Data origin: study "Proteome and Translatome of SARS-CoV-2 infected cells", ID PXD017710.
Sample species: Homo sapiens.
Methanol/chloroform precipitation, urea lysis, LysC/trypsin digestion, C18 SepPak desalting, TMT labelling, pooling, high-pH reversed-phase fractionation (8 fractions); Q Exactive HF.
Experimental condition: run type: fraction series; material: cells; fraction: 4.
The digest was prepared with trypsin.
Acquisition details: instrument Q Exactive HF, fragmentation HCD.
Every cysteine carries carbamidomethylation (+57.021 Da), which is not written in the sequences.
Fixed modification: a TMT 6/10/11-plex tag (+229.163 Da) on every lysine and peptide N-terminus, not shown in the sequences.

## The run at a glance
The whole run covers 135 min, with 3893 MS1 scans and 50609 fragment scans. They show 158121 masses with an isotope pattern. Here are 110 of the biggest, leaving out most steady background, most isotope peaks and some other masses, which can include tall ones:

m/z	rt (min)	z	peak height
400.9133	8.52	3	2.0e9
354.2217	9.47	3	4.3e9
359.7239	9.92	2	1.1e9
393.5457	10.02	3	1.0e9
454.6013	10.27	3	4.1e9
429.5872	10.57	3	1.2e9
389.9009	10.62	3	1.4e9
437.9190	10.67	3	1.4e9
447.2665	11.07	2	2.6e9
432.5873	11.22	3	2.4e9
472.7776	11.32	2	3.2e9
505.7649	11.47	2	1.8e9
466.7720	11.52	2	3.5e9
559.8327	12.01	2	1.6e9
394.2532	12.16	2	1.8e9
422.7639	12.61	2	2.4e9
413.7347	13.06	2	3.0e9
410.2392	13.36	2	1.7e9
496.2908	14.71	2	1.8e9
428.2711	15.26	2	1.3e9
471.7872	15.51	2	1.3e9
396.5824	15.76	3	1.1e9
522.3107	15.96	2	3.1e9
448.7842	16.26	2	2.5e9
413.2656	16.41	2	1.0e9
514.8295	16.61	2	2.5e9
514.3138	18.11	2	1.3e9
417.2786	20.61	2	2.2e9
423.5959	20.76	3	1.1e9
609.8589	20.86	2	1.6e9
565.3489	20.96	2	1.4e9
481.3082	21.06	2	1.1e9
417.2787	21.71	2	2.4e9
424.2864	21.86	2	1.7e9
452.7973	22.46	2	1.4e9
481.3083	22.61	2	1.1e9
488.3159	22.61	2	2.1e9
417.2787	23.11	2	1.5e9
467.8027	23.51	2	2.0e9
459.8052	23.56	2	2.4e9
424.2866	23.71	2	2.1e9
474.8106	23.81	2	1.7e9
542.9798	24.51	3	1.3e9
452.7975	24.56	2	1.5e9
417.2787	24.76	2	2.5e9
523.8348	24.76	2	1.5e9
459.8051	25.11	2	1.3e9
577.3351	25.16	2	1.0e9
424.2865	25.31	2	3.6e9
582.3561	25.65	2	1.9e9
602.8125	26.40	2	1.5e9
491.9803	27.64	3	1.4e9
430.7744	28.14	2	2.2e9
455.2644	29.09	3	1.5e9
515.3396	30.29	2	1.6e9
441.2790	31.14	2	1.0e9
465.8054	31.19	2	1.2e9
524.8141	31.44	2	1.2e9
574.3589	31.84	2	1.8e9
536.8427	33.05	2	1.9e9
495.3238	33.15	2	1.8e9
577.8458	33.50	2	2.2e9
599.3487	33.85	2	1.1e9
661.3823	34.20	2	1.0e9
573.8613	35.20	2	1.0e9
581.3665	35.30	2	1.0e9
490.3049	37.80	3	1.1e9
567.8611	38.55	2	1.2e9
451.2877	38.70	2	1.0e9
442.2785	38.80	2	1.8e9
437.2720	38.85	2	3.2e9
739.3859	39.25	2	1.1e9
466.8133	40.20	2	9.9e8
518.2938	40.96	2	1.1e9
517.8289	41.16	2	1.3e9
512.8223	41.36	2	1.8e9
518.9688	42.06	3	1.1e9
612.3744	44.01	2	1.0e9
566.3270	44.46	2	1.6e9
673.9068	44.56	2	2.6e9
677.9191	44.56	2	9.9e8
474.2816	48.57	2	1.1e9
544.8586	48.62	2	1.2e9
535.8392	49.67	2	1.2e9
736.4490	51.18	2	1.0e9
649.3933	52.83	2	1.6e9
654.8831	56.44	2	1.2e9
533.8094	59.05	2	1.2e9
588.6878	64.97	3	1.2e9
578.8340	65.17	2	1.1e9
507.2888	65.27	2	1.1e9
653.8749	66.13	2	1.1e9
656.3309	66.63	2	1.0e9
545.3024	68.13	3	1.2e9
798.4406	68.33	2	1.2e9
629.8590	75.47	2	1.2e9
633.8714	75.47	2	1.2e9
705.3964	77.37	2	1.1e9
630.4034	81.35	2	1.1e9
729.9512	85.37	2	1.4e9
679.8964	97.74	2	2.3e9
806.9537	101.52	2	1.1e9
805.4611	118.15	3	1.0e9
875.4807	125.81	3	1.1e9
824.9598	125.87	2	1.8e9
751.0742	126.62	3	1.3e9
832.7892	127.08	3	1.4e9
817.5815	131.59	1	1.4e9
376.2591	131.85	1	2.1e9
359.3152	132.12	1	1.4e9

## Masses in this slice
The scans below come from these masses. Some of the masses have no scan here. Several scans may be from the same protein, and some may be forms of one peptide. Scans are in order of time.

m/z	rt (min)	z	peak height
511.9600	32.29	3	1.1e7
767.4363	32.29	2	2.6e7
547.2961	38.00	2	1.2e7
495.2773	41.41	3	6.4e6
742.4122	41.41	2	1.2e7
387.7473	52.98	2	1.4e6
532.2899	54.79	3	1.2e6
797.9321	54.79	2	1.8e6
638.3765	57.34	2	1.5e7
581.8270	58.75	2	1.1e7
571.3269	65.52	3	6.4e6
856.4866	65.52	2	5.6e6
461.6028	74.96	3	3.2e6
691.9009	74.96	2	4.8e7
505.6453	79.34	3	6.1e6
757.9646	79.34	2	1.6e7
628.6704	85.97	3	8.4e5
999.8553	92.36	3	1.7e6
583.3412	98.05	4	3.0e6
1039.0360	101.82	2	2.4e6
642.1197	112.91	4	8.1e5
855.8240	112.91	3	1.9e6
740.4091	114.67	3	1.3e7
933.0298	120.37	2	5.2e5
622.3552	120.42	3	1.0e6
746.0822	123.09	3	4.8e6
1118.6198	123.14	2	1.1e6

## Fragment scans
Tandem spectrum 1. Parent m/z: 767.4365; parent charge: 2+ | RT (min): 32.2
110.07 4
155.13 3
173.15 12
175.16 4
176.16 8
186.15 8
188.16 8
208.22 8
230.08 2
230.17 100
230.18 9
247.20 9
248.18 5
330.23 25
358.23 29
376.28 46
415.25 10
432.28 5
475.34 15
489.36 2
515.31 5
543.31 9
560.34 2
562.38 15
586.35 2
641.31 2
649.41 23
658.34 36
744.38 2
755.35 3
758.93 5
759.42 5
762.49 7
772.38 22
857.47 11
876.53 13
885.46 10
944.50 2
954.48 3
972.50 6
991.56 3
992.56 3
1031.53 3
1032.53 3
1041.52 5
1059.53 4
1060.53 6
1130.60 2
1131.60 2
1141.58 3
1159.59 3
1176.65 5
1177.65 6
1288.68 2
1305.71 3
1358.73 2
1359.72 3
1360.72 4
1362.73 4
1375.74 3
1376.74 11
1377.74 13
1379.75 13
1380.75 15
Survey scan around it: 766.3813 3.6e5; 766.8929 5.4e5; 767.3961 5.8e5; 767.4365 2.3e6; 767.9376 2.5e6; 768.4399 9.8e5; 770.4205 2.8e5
What it could be: {"QGQDNLSSVK": "firm, 99%"}
From: Endoplasmic reticulum resident protein 29 (ERP29, P30040)
Peak assignments: y1 376.28, y2 475.34, y3 562.38, y4 649.41, y5 762.49, y6 876.53, y7 991.56, y9 1176.65, b1 358.23, b2 415.25, b3 543.31, b4 658.34, b5 772.38, b6 885.46, b7 972.50, b8 1059.53, b4-17 641.31, b5-17 755.35, b7-18 954.48, b8-18 1041.52, a1 330.23, a3 515.31, a5 744.38, a6 857.47, a7 944.50, a8 1031.53, precursor-17^2 758.93, int(DN) 230.08, cleaved tag 230.17, precursor-17^2 13C 759.42, y7 13C 992.56, a8 13C 1032.53, y9 13C 1177.65

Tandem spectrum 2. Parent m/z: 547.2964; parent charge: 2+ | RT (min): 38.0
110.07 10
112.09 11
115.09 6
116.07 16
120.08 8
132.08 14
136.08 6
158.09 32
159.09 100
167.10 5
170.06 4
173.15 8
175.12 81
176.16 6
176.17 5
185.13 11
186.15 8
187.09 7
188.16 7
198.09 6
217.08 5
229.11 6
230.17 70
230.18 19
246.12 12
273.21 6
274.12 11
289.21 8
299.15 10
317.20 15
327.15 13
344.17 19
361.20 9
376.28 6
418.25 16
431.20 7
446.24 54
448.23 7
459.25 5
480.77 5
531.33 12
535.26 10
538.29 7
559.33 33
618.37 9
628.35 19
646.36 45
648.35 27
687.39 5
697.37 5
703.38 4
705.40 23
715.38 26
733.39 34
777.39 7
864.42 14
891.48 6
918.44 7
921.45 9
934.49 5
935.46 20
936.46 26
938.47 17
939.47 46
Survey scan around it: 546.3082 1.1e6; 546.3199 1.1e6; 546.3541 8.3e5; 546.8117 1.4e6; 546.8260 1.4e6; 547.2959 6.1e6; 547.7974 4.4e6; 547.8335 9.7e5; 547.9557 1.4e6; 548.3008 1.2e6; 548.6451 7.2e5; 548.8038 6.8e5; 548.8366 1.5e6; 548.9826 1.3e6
What it could be: {"SELSSWR": "firm, 99%"}
From: SUN domain-containing protein 1 (SUN1, O94901)
Peak assignments: y1 175.12, y2 361.20, y3 448.23, y4 535.26, y5 648.35, y6 777.39, b1 317.20, b2 446.24, b3 559.33, b4 646.36, b5 733.39, y1-17 158.09, y2-17 344.17, y3-17 431.20, b4-18 628.35, b5-18 715.38, a1 289.21, a2 418.25, a3 531.33, a4 618.37, a5 705.40, precursor-18^2 538.29, int(SW-28) 246.12, int(SW) 274.12, imm R-17 112.09, imm W 159.09, cleaved tag 230.17

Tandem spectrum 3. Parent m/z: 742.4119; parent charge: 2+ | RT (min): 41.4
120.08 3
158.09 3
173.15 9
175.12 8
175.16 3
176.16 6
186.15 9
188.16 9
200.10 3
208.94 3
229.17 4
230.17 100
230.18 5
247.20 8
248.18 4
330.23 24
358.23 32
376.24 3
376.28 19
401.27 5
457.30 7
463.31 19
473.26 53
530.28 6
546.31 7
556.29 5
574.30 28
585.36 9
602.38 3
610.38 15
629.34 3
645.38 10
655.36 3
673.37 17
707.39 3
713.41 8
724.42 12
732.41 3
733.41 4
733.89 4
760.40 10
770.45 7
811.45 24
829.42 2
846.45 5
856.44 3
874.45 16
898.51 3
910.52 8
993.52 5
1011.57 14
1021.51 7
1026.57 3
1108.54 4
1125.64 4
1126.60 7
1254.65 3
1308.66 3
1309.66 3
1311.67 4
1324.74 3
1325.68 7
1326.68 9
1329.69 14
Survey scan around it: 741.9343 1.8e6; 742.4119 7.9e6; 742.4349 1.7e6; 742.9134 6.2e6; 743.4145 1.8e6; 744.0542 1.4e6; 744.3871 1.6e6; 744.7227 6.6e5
What it could be: {"QDTVSNFSK": "firm, 99%"}
From: Carnitine O-acetyltransferase (CRAT, P43155)
Peak assignments: y1 376.28, y2 463.31, y3 610.38, y4 724.42, y5 811.45, y6 910.52, y7 1011.57, y8 1126.60, b1 358.23, b2 473.26, b3 574.30, b4 673.37, b5 760.40, b6 874.45, b7 1021.51, b8 1108.54, y4-17 707.39, b3-18 556.29, b4-18 655.36, b6-18 856.44, a1 330.23, a3 546.31, a4 645.38, a5 732.41, a6 846.45, a7 993.52, precursor-18^2 733.41, precursor-17^2 733.89, imm F 120.08, cleaved tag 230.17

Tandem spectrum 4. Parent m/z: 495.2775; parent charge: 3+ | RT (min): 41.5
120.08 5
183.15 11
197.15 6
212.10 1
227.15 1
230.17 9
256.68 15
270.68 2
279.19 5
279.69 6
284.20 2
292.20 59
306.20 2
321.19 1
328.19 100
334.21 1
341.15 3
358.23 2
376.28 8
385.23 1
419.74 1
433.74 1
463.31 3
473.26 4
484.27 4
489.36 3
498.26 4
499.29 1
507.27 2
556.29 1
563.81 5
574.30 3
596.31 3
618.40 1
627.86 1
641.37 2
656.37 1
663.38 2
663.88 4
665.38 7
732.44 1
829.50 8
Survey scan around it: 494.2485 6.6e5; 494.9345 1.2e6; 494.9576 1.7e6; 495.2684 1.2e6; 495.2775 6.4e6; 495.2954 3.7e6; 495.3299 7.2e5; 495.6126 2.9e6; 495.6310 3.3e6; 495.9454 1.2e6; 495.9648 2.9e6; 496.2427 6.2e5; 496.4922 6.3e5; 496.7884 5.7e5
Same neutral mass as scan 3, in a different charge state and at about the same time. Shared peaks include scan 3's b1, b2, b3, y1 and y2.
What it could be: {"QDTVSNFSK": "good, 90%"}
From: Carnitine O-acetyltransferase (CRAT, P43155)
Peak assignments: y1 376.28, y2 463.31, b1 358.23, b2 473.26, b3 574.30, b3-18 556.29, imm F 120.08, cleaved tag 230.17

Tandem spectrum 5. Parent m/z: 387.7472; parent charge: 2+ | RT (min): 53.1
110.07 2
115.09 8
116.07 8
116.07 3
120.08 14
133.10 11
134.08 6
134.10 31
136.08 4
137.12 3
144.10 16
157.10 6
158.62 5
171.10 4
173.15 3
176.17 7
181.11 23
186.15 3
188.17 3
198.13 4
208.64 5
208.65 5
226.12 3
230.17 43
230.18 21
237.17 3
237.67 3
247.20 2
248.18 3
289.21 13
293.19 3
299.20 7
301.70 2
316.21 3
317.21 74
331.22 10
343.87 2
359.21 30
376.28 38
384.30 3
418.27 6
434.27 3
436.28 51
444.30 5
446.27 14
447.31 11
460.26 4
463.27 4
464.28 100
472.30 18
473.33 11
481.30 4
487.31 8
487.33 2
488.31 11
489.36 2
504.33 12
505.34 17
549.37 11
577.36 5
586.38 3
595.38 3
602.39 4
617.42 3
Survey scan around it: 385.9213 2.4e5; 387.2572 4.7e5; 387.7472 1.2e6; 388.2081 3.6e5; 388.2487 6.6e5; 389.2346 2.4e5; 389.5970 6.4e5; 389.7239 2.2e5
What it could be: none found

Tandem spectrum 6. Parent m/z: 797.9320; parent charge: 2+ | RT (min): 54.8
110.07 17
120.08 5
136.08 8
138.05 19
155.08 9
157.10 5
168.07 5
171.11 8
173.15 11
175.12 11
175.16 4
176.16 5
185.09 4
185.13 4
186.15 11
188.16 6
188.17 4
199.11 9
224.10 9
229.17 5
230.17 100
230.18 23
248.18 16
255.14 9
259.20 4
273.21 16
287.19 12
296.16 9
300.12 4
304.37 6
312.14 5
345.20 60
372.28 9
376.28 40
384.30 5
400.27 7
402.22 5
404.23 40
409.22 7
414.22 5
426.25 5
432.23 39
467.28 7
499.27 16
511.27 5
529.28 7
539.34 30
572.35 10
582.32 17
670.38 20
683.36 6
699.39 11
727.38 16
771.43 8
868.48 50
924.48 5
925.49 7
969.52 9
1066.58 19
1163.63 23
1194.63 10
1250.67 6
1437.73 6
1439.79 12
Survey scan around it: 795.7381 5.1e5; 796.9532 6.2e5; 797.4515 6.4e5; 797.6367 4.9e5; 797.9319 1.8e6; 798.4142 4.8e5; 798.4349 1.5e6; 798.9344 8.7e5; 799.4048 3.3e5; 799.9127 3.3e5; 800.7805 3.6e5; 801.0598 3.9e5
What it could be: {"DSPPTPTMYK": "firm, 99%"}
From: Palmitoyltransferase ZDHHC5 (ZDHHC5, Q9C0B5)
Peak assignments: y1 376.28, y2 539.34, y3 670.38, y4 771.43, y5 868.48, y6 969.52, y7 1066.58, y8 1163.63, y8^2 582.32, y9 1250.67, b1 345.20, b2 432.23, b3 529.28, b5 727.38, b7 925.49, b2-18 414.22, b3-18 511.27, a2 404.23, a5 699.39, int(SP-28) 157.10, int(PT-28) 171.11, int(SP) 185.09, int(PT) 199.11, int(PPT) 296.16, imm Y 136.08, cleaved tag 230.17

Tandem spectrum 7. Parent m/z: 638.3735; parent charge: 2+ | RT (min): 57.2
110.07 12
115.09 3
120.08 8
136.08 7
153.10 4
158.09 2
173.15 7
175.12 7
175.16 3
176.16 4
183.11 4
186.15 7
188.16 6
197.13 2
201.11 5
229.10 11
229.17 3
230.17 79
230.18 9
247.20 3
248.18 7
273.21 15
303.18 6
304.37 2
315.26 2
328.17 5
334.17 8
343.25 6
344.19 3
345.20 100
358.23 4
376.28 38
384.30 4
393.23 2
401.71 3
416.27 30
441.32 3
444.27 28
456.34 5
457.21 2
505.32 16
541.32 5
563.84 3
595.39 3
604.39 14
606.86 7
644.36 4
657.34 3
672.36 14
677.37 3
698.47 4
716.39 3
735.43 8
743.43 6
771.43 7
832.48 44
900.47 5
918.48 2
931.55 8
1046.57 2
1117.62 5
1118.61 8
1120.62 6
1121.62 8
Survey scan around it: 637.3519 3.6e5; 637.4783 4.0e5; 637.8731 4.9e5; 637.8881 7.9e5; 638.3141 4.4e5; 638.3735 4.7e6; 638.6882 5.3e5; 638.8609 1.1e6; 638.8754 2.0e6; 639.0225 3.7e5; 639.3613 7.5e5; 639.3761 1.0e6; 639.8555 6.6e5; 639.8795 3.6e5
What it could be: {"DVPMVEK": "firm, 99%"}
From: AP-3 complex subunit delta-1 (AP3D1, O14617)
Peak assignments: y1 376.28, y2 505.32, y3 604.39, y4 735.43, y5 832.48, y6 931.55, b1 345.20, b2 444.27, b3 541.32, b4 672.36, b5 771.43, b6 900.47, a2 416.27, a4 644.36, a5 743.43, int(VP) 197.13, int(PM-28) 201.11, int(PM) 229.10, int(VPM) 328.17, int(PMVE) 457.21, cleaved tag 230.17

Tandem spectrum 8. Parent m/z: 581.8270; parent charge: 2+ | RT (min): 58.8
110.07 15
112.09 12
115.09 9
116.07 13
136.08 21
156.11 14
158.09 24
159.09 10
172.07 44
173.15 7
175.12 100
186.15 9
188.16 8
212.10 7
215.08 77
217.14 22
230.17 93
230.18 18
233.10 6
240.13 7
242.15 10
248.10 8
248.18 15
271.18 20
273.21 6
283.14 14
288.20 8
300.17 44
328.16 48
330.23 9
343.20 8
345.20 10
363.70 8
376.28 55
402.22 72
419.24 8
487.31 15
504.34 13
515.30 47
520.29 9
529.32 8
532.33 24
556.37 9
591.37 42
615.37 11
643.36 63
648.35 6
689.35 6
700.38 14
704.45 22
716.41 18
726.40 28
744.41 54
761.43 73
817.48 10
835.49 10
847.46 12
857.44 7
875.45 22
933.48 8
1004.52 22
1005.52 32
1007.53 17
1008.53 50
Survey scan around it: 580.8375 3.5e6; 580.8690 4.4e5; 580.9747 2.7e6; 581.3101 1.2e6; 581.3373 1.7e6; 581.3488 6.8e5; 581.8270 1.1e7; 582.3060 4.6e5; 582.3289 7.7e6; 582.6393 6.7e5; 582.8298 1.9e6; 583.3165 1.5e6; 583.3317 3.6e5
What it could be: {"GDLQTMLR": "firm, 99%"}
From: SUN domain-containing protein 1 (SUN1, O94901)
Peak assignments: y1 175.12, y2 288.20, y3 419.24, y4 520.29, y5 648.35, y6 761.43, b2 402.22, b3 515.30, b4 643.36, b5 744.41, b6 875.45, y1-17 158.09, y2-17 271.18, b5-18 726.40, b6-18 857.44, a3 487.31, a4 615.37, a5 716.41, a6 847.46, int(LQT) 343.20, imm R-17 112.09, cleaved tag 230.17

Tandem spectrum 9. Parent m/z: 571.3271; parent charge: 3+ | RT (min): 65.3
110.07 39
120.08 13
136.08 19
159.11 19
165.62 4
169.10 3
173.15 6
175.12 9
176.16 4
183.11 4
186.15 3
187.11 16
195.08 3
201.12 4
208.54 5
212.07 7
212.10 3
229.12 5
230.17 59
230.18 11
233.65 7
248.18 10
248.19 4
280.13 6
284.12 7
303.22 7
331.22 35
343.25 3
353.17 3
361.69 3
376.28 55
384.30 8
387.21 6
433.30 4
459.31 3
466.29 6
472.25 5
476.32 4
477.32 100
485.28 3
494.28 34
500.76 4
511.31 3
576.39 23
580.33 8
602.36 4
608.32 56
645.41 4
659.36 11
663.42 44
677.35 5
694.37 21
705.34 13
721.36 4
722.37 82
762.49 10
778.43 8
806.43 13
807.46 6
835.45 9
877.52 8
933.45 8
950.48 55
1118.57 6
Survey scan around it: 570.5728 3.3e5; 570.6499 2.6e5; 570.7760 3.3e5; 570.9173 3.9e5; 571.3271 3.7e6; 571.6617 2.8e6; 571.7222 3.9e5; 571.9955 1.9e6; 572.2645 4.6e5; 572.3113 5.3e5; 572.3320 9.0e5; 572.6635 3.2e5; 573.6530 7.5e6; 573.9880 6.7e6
What it could be: {"TYNNLDVSVTK": "firm, 99%"}
From: 5'-AMP-activated protein kinase subunit gamma-1 (PRKAG1, P54619)
Peak assignments: y1 376.28, y2 477.32, y3 576.39, y4 663.42, y5 762.49, y6 877.52, b1 331.22, b2 494.28, b3 608.32, b4 722.37, b5 835.45, b6 950.48, y2-18 459.31, y4-18 645.41, b4-17 705.34, b6-17 933.45, b8-18 1118.57, a1 303.22, a2 466.29, a3 580.33, a4 694.37, a5 807.46, int(VS-28) 159.11, int(VS-18) 169.10, int(VT-18) 183.11, int(VS) 187.11, int(VT) 201.12, int(LD) 229.12, imm Y 136.08, cleaved tag 230.17

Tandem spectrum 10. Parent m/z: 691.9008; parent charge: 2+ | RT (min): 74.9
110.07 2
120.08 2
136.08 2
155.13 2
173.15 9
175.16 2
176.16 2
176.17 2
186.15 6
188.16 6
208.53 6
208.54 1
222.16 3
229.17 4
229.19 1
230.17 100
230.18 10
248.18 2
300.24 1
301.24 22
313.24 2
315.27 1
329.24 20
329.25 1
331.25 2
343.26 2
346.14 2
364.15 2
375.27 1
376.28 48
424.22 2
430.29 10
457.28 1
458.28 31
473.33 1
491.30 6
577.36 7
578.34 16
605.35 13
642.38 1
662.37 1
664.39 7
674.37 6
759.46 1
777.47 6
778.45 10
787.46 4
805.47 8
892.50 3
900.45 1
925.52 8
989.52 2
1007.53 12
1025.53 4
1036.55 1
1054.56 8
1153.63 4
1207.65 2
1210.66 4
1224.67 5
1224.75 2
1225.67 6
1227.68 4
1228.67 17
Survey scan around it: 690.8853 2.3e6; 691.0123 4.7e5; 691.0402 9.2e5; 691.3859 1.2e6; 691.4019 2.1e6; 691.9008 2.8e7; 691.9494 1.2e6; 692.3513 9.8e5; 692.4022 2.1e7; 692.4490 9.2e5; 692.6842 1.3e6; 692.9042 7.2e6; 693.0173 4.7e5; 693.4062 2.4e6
What it could be: {"VEFSISDK": "firm, 99%"}
From: Cold shock domain-containing protein E1 (CSDE1, O75534)
Peak assignments: y1 376.28, y2 491.30, y3 578.34, y5 778.45, y6 925.52, y7 1054.56, b1 329.24, b2 458.28, b3 605.35, b5 805.47, b6 892.50, b7 1007.53, y7-18 1036.55, b4-18 674.37, b5-18 787.46, b7-18 989.52, a1 301.24, a2 430.29, a3 577.36, a5 777.47, int(EFS-18) 346.14, int(EFS) 364.15, imm F 120.08, cleaved tag 230.17

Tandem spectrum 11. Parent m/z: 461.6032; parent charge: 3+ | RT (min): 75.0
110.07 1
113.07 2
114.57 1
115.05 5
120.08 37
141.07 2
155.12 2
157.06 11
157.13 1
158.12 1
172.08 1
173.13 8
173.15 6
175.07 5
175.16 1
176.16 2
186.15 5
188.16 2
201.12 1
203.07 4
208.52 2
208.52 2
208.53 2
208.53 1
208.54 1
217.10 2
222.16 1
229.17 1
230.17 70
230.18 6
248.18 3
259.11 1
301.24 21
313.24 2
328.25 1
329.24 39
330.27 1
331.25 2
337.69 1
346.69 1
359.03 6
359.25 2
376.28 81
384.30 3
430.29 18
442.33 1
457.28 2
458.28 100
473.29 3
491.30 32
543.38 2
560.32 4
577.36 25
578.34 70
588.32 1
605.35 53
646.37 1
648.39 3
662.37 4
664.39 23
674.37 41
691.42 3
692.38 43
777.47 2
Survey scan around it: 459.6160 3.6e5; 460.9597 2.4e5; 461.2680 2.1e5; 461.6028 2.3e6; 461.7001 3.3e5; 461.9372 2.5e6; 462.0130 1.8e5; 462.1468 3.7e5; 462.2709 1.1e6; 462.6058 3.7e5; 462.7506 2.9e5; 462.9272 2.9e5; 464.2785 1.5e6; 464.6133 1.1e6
Same neutral mass as scan 10, at another charge and at about the same time. Shared peaks include that scan's b1, b2, b3, y1, y2 and y3.
What it could be: {"VEFSISDK": "firm, 99%"}
From: Cold shock domain-containing protein E1 (CSDE1, O75534)
Peak assignments: y1 376.28, y2 491.30, y3 578.34, y4 691.42, b1 329.24, b2 458.28, b3 605.35, b4 692.38, y1-17 359.25, y2-18 473.29, y3-18 560.32, b4-18 674.37, a1 301.24, a2 430.29, a3 577.36, a4 664.39, int(SI-28) 173.13, int(SD-28) 175.07, int(SI) 201.12, int(SD) 203.07, imm F 120.08, cleaved tag 230.17

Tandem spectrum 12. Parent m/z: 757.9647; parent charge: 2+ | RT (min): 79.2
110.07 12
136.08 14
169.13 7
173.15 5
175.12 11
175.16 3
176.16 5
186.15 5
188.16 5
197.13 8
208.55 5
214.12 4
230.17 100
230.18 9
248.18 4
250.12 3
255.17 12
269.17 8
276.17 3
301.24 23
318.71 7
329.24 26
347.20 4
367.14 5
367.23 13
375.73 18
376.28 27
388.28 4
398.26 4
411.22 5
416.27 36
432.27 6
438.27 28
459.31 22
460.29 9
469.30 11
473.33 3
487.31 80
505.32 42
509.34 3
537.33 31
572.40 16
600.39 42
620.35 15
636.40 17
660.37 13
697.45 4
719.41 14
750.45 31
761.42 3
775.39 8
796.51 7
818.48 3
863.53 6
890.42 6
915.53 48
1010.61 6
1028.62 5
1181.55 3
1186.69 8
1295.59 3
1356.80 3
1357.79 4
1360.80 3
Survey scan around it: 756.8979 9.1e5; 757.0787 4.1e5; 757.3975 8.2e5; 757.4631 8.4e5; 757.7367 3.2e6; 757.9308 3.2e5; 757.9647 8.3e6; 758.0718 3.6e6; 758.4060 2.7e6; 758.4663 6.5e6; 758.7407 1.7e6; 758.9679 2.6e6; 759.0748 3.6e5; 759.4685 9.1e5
What it could be: {"VSALPVVDEK": "firm, 99%"}
From: 5'-AMP-activated protein kinase subunit gamma-1 (PRKAG1, P54619)
Peak assignments: y1 376.28, y2 505.32, y3 620.35, y4 719.41, y5 818.48, y6 915.53, y7 1028.62, y9 1186.69, b1 329.24, b2 416.27, b3 487.31, b4 600.39, b5 697.45, b6 796.51, b8 1010.61, b2-18 398.26, b3-18 469.30, a1 301.24, a2 388.28, a3 459.31, a4 572.40, int(PV-28) 169.13, int(PV) 197.13, int(PVVD) 411.22, cleaved tag 230.17
Likely interfering peptide: HAVVNLINYQDDAELATR, 3+, precursor 757.74. Ions: y1 175.12, y2 276.17, y3 347.20, b2 438.27, y4 460.29, b3 537.33, b4 636.40, y6 660.37, b5 750.45, y7 775.39, b6 863.53, y8 890.42, y10 1181.55, y11 1295.59

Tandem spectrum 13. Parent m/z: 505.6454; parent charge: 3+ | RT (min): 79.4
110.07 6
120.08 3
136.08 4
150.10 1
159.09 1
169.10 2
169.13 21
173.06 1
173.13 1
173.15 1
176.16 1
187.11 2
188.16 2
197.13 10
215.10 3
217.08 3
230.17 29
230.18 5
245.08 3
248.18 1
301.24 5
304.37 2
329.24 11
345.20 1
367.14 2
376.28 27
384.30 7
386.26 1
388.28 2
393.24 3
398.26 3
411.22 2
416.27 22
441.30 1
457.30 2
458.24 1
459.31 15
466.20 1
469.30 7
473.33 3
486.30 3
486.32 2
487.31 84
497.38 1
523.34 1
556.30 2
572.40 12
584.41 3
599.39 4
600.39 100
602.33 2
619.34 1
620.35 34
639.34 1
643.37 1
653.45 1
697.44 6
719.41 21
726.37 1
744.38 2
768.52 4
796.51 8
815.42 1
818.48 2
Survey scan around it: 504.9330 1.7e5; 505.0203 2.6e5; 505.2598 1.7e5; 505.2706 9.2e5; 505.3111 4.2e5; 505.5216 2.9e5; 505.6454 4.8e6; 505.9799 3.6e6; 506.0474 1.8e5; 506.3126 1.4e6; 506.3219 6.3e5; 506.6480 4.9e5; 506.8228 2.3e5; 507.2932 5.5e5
The same neutral mass as scan 12, in a different charge state and at about the same time. The peaks in common include scan 12's b3, b4, b5, b6, y1, y3, y4 and y5.
What it could be: {"VSALPVVDEK": "firm, 99%"}
From: 5'-AMP-activated protein kinase subunit gamma-1 (PRKAG1, P54619)
Peak assignments: y1 376.28, y3 620.35, y4 719.41, y5 818.48, b1 329.24, b2 416.27, b3 487.31, b4 600.39, b5 697.44, b6 796.51, y3-18 602.33, b2-18 398.26, b3-18 469.30, a1 301.24, a2 388.28, a3 459.31, a4 572.40, a6 768.52, int(PV-28) 169.13, int(VD-28) 187.11, int(PV) 197.13, int(VD) 215.10, int(DE-28) 217.08, int(DE) 245.08, int(PVVD) 411.22, cleaved tag 230.17

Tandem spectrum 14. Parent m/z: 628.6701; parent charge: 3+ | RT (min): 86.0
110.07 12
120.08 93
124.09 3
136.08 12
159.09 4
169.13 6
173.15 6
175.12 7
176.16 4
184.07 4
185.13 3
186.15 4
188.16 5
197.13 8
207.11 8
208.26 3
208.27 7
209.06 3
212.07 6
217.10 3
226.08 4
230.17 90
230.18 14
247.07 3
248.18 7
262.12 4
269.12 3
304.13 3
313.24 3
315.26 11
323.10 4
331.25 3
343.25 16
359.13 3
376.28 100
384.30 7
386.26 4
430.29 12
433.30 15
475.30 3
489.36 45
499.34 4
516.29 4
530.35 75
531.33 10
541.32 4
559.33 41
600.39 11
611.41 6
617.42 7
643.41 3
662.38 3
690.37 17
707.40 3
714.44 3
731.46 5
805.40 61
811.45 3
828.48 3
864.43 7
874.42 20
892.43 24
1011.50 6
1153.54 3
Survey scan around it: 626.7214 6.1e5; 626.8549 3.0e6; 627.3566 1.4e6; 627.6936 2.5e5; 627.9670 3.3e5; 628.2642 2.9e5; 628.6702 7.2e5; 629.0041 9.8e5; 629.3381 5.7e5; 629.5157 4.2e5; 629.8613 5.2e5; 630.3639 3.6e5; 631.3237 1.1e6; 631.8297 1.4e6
What it could be: {"LSEMDSFNNQLK": "firm, 99%"}
From: Intersectin-2 (ITSN2, Q9NZM3)
Peak assignments: y1 376.28, y2 489.36, y3 617.42, y4 731.46, b1 343.25, b2 430.29, b3 559.33, b4 690.37, b5 805.40, b6 892.43, b8 1153.54, y3-17 600.39, y4-17 714.44, y5-17 828.48, b3-18 541.32, b6-18 874.42, a1 315.26, a3 531.33, a4 662.38, a6 864.43, int(MD) 247.07, int(FN) 262.12, imm F 120.08, cleaved tag 230.17

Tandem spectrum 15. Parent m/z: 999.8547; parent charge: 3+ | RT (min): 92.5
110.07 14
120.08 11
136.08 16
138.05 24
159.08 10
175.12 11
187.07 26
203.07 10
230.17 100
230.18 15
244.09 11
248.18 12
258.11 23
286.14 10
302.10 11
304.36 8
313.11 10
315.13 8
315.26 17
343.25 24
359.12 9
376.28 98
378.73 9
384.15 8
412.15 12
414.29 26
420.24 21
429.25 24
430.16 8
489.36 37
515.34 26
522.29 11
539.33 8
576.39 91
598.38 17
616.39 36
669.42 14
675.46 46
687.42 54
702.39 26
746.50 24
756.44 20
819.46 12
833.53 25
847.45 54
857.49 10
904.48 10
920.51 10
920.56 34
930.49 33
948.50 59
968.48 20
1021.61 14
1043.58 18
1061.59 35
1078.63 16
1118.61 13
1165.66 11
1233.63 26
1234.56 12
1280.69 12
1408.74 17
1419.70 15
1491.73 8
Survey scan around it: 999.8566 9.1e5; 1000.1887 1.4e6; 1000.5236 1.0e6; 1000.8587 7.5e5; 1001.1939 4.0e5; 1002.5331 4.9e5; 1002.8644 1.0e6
What it could be: {"LATTACTLGDGEAVGADSGTSSAVSLK": "firm, 99%"}
From: SUN domain-containing protein 1 (SUN1, O94901)
Peak assignments: y1 376.28, y2 489.36, y3 576.39, y4 675.46, y5 746.50, y6 833.53, y7 920.56, y8 1021.61, y9 1078.63, y10 1165.66, y11 1280.69, y13 1408.74, b1 343.25, b2 414.29, b3 515.34, b4 616.39, b5 687.42, b6 847.45, b7 948.50, b8 1061.59, b9 1118.61, b10 1233.63, b12 1419.70, b4-18 598.38, b5-18 669.42, b7-18 930.49, b8-18 1043.58, a1 315.26, a6 819.46, a7 920.51, int(GT) 159.08, int(GE) 187.07, int(DS) 203.07, int(GAD) 244.09, int(GEA) 258.11, int(LGD) 286.14, int(DGE) 302.10, int(GDGE) 359.12, cleaved tag 230.17

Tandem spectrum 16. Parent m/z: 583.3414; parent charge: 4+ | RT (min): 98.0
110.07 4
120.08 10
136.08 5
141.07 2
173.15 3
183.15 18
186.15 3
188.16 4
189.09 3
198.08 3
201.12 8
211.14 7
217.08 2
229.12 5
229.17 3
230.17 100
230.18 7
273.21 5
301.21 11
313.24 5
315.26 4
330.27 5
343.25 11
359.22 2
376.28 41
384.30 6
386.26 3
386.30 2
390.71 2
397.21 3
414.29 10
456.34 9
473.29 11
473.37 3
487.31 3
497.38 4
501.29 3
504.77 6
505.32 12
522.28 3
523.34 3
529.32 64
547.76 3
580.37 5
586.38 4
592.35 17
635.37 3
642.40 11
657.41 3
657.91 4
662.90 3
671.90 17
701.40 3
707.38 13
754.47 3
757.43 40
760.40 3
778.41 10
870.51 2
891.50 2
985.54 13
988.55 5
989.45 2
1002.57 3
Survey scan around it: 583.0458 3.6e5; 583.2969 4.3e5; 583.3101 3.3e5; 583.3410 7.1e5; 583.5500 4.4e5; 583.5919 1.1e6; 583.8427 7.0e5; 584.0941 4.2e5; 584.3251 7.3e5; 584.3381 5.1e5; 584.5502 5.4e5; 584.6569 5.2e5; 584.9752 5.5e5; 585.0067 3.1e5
What it could be: {"ALDIDLDKPLADSEK": "firm, 99%"}
From: AP-3 complex subunit delta-1 (AP3D1, O14617)
Peak assignments: y1 376.28, y2 505.32, y3 592.35, y4 707.38, y5 778.41, y6 891.50, y7 988.55, b1 301.21, b2 414.29, b3 529.32, b4 642.40, b5 757.43, b6 870.51, b7 985.54, b8^2 671.90, y2-18 487.31, y5-18 760.40, b8-18^2 662.90, a1 273.21, a2 386.30, int(PL-28) 183.15, int(SE-28) 189.09, int(LD-28) 201.12, int(PL) 211.14, int(SE) 217.08, int(LD) 229.12, int(PLAD) 397.21, int(DK) 473.29, int(LDK) 586.38, int(DLDK) 701.40, cleaved tag 230.17

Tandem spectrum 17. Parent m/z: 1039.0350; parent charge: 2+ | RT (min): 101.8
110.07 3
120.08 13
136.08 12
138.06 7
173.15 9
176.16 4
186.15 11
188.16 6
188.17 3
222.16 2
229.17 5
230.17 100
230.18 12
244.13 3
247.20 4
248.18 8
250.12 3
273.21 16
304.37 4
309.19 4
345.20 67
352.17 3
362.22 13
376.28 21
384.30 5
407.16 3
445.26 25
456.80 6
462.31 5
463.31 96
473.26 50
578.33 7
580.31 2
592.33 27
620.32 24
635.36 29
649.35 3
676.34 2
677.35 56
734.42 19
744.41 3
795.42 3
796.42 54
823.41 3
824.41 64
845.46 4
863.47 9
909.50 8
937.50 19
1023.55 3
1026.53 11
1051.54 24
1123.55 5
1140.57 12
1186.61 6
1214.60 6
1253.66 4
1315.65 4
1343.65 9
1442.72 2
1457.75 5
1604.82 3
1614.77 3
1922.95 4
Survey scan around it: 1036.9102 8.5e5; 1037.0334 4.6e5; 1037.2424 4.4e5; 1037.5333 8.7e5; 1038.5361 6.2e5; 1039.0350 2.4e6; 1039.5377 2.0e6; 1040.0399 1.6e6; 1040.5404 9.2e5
What it could be: {"DQFGFINYEVGDSK": "firm, 99%"}
From: Cold shock domain-containing protein E1 (CSDE1, O75534)
Peak assignments: y1 376.28, y2 463.31, y3 578.33, y4 635.36, y5 734.42, y6 863.47, y7 1026.53, y8 1140.57, y9 1253.66, y11 1457.75, y12 1604.82, b1 345.20, b2 473.26, b3 620.32, b4 677.35, b5 824.41, b6 937.50, b7 1051.54, b8 1214.60, b9 1343.65, b10 1442.72, b12 1614.77, y6-18 845.46, y8-17 1123.55, a2 445.26, a3 592.33, a4 649.35, a5 796.42, a6 909.50, a7 1023.55, a8 1186.61, a9 1315.65, int(FGF) 352.17, int(NYE) 407.16, imm F 120.08, imm Y 136.08, cleaved tag 230.17

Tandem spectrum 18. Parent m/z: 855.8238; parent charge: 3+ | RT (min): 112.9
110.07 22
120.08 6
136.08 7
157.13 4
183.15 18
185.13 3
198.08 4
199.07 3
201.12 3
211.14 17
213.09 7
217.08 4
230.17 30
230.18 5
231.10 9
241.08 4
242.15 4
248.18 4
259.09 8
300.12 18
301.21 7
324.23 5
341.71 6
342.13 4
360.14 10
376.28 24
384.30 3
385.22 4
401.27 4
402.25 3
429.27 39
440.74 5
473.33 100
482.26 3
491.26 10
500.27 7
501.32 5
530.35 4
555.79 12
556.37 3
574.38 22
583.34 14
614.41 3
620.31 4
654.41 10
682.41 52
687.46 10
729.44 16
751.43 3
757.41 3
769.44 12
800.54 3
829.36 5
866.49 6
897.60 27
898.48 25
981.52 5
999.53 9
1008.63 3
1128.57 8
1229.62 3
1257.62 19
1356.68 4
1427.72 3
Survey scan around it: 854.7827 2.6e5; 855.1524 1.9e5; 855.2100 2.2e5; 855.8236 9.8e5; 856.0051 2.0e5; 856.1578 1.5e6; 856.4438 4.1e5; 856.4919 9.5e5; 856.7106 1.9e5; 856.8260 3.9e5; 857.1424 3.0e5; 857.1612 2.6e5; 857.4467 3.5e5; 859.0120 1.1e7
What it could be: {"AQPGVSETEEVALQPLLTPK": "firm, 99%"}
From: Palmitoyltransferase ZDHHC5 (ZDHHC5, Q9C0B5)
Peak assignments: y1 376.28, y2 473.33, y3 574.38, y4 687.46, y5 800.54, y6 897.60, b1 301.21, b2 429.27, b4 583.34, b5 682.41, b6 769.44, b7 898.48, b8 999.53, b9 1128.57, b10 1257.62, b11 1356.68, b12 1427.72, y3-18 556.37, y7-17 1008.63, b6-18 751.43, b8-18 981.52, a2 401.27, a5 654.41, a10 1229.62, int(AL-28) 157.13, int(PL-28) 183.15, int(AL) 185.13, int(SE-18) 199.07, int(PL) 211.14, int(ET-18) 213.09, int(SE) 217.08, int(ET) 231.10, int(EE-18) 241.08, int(LQ) 242.15, int(EE) 259.09, int(PLL) 324.23, int(ETE-18) 342.13, int(ETE) 360.14, cleaved tag 230.17

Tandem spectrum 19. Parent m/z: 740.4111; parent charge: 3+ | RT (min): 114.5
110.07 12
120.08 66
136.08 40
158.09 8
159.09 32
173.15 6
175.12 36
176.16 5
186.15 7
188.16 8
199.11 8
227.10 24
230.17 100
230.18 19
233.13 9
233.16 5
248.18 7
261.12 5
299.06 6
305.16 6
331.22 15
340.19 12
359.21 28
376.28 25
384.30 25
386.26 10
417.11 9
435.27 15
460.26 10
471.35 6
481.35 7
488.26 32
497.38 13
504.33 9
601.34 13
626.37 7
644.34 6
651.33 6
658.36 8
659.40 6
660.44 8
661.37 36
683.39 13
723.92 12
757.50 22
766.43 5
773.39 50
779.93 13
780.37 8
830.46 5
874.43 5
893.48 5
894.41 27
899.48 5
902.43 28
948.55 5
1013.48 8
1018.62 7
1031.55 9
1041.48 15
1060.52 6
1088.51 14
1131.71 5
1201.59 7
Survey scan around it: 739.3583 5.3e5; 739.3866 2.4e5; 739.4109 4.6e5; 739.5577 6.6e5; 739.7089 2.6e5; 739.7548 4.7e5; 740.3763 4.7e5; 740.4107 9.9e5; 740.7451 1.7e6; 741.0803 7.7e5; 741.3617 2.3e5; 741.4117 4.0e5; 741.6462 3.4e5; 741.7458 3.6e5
What it could be: {"EELGDEWLKPELFR": "firm, 99%"}
From: Deoxyribose-phosphate aldolase (DERA, Q9Y315)
Peak assignments: y1 175.12, y3 435.27, y5 661.37, y6 1018.62, y7 1131.71, y8^2 659.40, y9^2 723.92, b1 359.21, b2 488.26, b3 601.34, b4 658.36, b5 773.39, b6 902.43, b7 1088.51, b8 1201.59, b9^2 779.93, y1-17 158.09, y2-17 305.16, y5-17 644.34, a1 331.22, a2 460.26, a6 874.43, a7 1060.52, int(PE-28) 199.11, int(PE) 227.10, int(PEL) 340.19, int(LK) 471.35, imm F 120.08, imm W 159.09, cleaved tag 230.17

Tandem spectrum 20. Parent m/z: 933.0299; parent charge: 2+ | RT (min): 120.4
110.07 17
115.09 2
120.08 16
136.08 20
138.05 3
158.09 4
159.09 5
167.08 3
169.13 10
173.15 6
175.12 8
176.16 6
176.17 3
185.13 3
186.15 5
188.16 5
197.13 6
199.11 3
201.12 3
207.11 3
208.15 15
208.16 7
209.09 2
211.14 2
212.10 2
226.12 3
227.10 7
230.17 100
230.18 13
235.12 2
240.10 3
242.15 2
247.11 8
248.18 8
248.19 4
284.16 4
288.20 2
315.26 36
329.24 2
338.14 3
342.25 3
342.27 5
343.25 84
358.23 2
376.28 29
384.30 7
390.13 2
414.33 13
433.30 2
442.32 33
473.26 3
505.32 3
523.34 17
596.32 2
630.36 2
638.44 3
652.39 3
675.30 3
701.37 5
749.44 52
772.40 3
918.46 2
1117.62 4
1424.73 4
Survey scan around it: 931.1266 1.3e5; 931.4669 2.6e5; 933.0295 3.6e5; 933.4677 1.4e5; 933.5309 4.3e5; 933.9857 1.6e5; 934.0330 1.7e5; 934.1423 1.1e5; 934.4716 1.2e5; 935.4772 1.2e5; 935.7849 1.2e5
What it could be: {"LVPVSFEDPEFK": "firm, 98%"}
From: Isoform ATE1-2 of Arginyl-tRNA--protein transferase 1 (ATE1, O95260-2)
Peak assignments: y1 376.28, y2 523.34, y3 652.39, y4 749.44, b1 343.25, b2 442.32, b4 638.44, a1 315.26, a2 414.33, int(VP-28) 169.13, int(VP) 197.13, int(PE-28) 199.11, int(PE-18) 209.09, int(PE) 227.10, int(PVS) 284.16, int(PVSFED) 675.30, imm F 120.08, cleaved tag 230.17

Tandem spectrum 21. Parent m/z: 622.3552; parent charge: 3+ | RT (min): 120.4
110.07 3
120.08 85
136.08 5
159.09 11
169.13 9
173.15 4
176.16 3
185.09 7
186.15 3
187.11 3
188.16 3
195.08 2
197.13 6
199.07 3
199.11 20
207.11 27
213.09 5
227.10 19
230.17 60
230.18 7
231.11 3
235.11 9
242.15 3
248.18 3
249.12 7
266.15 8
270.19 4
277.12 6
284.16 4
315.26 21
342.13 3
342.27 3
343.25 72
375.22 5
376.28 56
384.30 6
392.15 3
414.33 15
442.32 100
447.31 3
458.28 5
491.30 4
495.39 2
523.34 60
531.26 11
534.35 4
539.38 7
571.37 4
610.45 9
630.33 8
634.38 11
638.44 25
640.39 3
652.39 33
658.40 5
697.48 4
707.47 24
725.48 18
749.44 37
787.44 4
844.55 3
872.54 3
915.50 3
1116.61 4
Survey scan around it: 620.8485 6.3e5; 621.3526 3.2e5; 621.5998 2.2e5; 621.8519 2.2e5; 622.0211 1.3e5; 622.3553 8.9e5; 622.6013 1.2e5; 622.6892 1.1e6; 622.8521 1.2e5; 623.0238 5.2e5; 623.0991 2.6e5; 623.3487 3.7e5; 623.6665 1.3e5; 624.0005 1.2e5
Same neutral mass as scan 20, in a different charge state and at about the same time. Recurring here: scan 20's b1, b2, b4, y1, y2, y3 and y4.
What it could be: {"LVPVSFEDPEFK": "firm, 99%"}
From: Isoform ATE1-2 of Arginyl-tRNA--protein transferase 1 (ATE1, O95260-2)
Peak assignments: y1 376.28, y2 523.34, y3 652.39, y4 749.44, y4^2 375.22, b1 343.25, b2 442.32, b3 539.38, b4 638.44, b5 725.48, b6 872.54, b8 1116.61, y3-18 634.38, b5-18 707.47, a1 315.26, a2 414.33, a4 610.45, a5 697.48, a6 844.55, int(VP-28) 169.13, int(DP-28) 185.09, int(VS) 187.11, int(VP) 197.13, int(PE-28) 199.11, int(SF-28) 207.11, int(DP) 213.09, int(PE) 227.10, int(SF) 235.11, int(FE-28) 249.12, int(PVS-18) 266.15, int(FE) 277.12, int(PVS) 284.16, int(EDP) 342.13, int(FED) 392.15, imm F 120.08, cleaved tag 230.17

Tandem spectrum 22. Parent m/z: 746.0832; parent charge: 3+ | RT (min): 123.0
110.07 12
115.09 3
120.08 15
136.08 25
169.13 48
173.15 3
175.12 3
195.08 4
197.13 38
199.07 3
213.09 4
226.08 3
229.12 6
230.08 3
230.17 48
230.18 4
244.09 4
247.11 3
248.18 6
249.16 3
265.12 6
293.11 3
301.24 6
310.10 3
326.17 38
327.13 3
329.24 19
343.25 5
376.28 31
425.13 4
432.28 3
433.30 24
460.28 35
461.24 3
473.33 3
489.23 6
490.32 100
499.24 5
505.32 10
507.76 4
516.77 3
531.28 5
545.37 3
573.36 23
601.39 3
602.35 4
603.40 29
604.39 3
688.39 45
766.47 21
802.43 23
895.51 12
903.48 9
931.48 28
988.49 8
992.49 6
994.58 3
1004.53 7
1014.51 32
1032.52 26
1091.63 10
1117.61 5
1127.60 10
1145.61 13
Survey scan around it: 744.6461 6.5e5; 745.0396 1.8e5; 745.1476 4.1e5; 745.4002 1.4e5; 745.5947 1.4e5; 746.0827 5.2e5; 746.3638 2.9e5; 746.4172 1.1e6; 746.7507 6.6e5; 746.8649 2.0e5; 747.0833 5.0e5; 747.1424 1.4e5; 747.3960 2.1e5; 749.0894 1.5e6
What it could be: {"VMIDNETLPVEYLGGK": "firm, 99%"}
From: Carnitine O-acetyltransferase (CRAT, P43155)
Peak assignments: y1 376.28, y2 433.30, y3 490.32, y4 603.40, y5 766.47, y6 895.51, y7 994.58, y8 1091.63, b1 329.24, b2 460.28, b3 573.36, b4 688.39, b5 802.43, b6 931.48, b7 1032.52, b8 1145.61, b7-18 1014.51, b8-18 1127.60, a1 301.24, a2 432.28, a3 545.37, a6 903.48, a7 1004.53, a8 1117.61, int(PV-28) 169.13, int(PV) 197.13, int(NE-18) 226.08, int(ID) 229.12, int(DN) 230.08, int(NE) 244.09, int(EY-28) 265.12, int(EY) 293.11, int(PVE) 326.17, int(PVEY) 489.23, imm Y 136.08, cleaved tag 230.17

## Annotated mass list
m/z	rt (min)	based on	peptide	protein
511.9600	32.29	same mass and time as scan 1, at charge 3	QGQDNLSSVK	ERP29
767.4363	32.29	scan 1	QGQDNLSSVK	ERP29
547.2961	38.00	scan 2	SELSSWR	SUN1
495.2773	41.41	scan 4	QDTVSNFSK	CRAT
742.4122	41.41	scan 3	QDTVSNFSK	CRAT
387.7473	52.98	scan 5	unassigned	-
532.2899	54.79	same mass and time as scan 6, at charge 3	DSPPTPTMYK	ZDHHC5
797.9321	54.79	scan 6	DSPPTPTMYK	ZDHHC5
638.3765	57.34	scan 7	DVPMVEK	AP3D1
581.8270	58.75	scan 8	GDLQTMLR	SUN1
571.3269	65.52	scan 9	TYNNLDVSVTK	PRKAG1
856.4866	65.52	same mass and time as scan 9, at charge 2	TYNNLDVSVTK	PRKAG1
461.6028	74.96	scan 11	VEFSISDK	CSDE1
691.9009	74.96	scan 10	VEFSISDK	CSDE1
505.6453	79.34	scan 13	VSALPVVDEK	PRKAG1
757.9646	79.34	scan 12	VSALPVVDEK	PRKAG1
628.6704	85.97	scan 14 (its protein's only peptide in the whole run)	LSEMDSFNNQLK	ITSN2 (rests on one peptide)
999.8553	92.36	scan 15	LATTACTLGDGEAVGADSGTSSAVSLK	SUN1
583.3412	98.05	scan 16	ALDIDLDKPLADSEK	AP3D1
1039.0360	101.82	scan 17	DQFGFINYEVGDSK	CSDE1
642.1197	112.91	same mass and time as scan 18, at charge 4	AQPGVSETEEVALQPLLTPK	ZDHHC5
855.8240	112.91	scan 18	AQPGVSETEEVALQPLLTPK	ZDHHC5
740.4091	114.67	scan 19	EELGDEWLKPELFR	DERA
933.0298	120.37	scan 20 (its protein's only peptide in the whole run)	LVPVSFEDPEFK	ATE1 (rests on one peptide)
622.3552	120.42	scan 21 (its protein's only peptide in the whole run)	LVPVSFEDPEFK	ATE1 (rests on one peptide)
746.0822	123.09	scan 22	VMIDNETLPVEYLGGK	CRAT
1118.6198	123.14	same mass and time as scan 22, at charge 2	VMIDNETLPVEYLGGK	CRAT

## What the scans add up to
- Scans 2, 8 and 15: 3 peptides of SUN domain-containing protein 1 (SUN1, O94901). These scans cover residues 58-84, 487-493 and 545-552 of its 785 residues.
- Scans 3, 4 and 22: 2 peptides of Carnitine O-acetyltransferase (CRAT, P43155). These scans cover residues 151-166 and 187-195 of its 626 residues.
- Scans 6 and 18: 2 peptides of Palmitoyltransferase ZDHHC5 (ZDHHC5, Q9C0B5). These scans cover residues 344-353 and 642-661 of its 715 residues.
- Scans 7 and 16: 2 peptides of AP-3 complex subunit delta-1 (AP3D1, O14617). These scans cover residues 801-815 and 833-839 of its 1153 residues.
- Scans 9, 12 and 13: 2 peptides of 5'-AMP-activated protein kinase subunit gamma-1 (PRKAG1, P54619). These scans cover residues 225-234 and 254-264 of its 331 residues.
- Scans 10, 11 and 17: 2 peptides of Cold shock domain-containing protein E1 (CSDE1, O75534). These scans cover residues 489-496 and 683-696 of its 798 residues.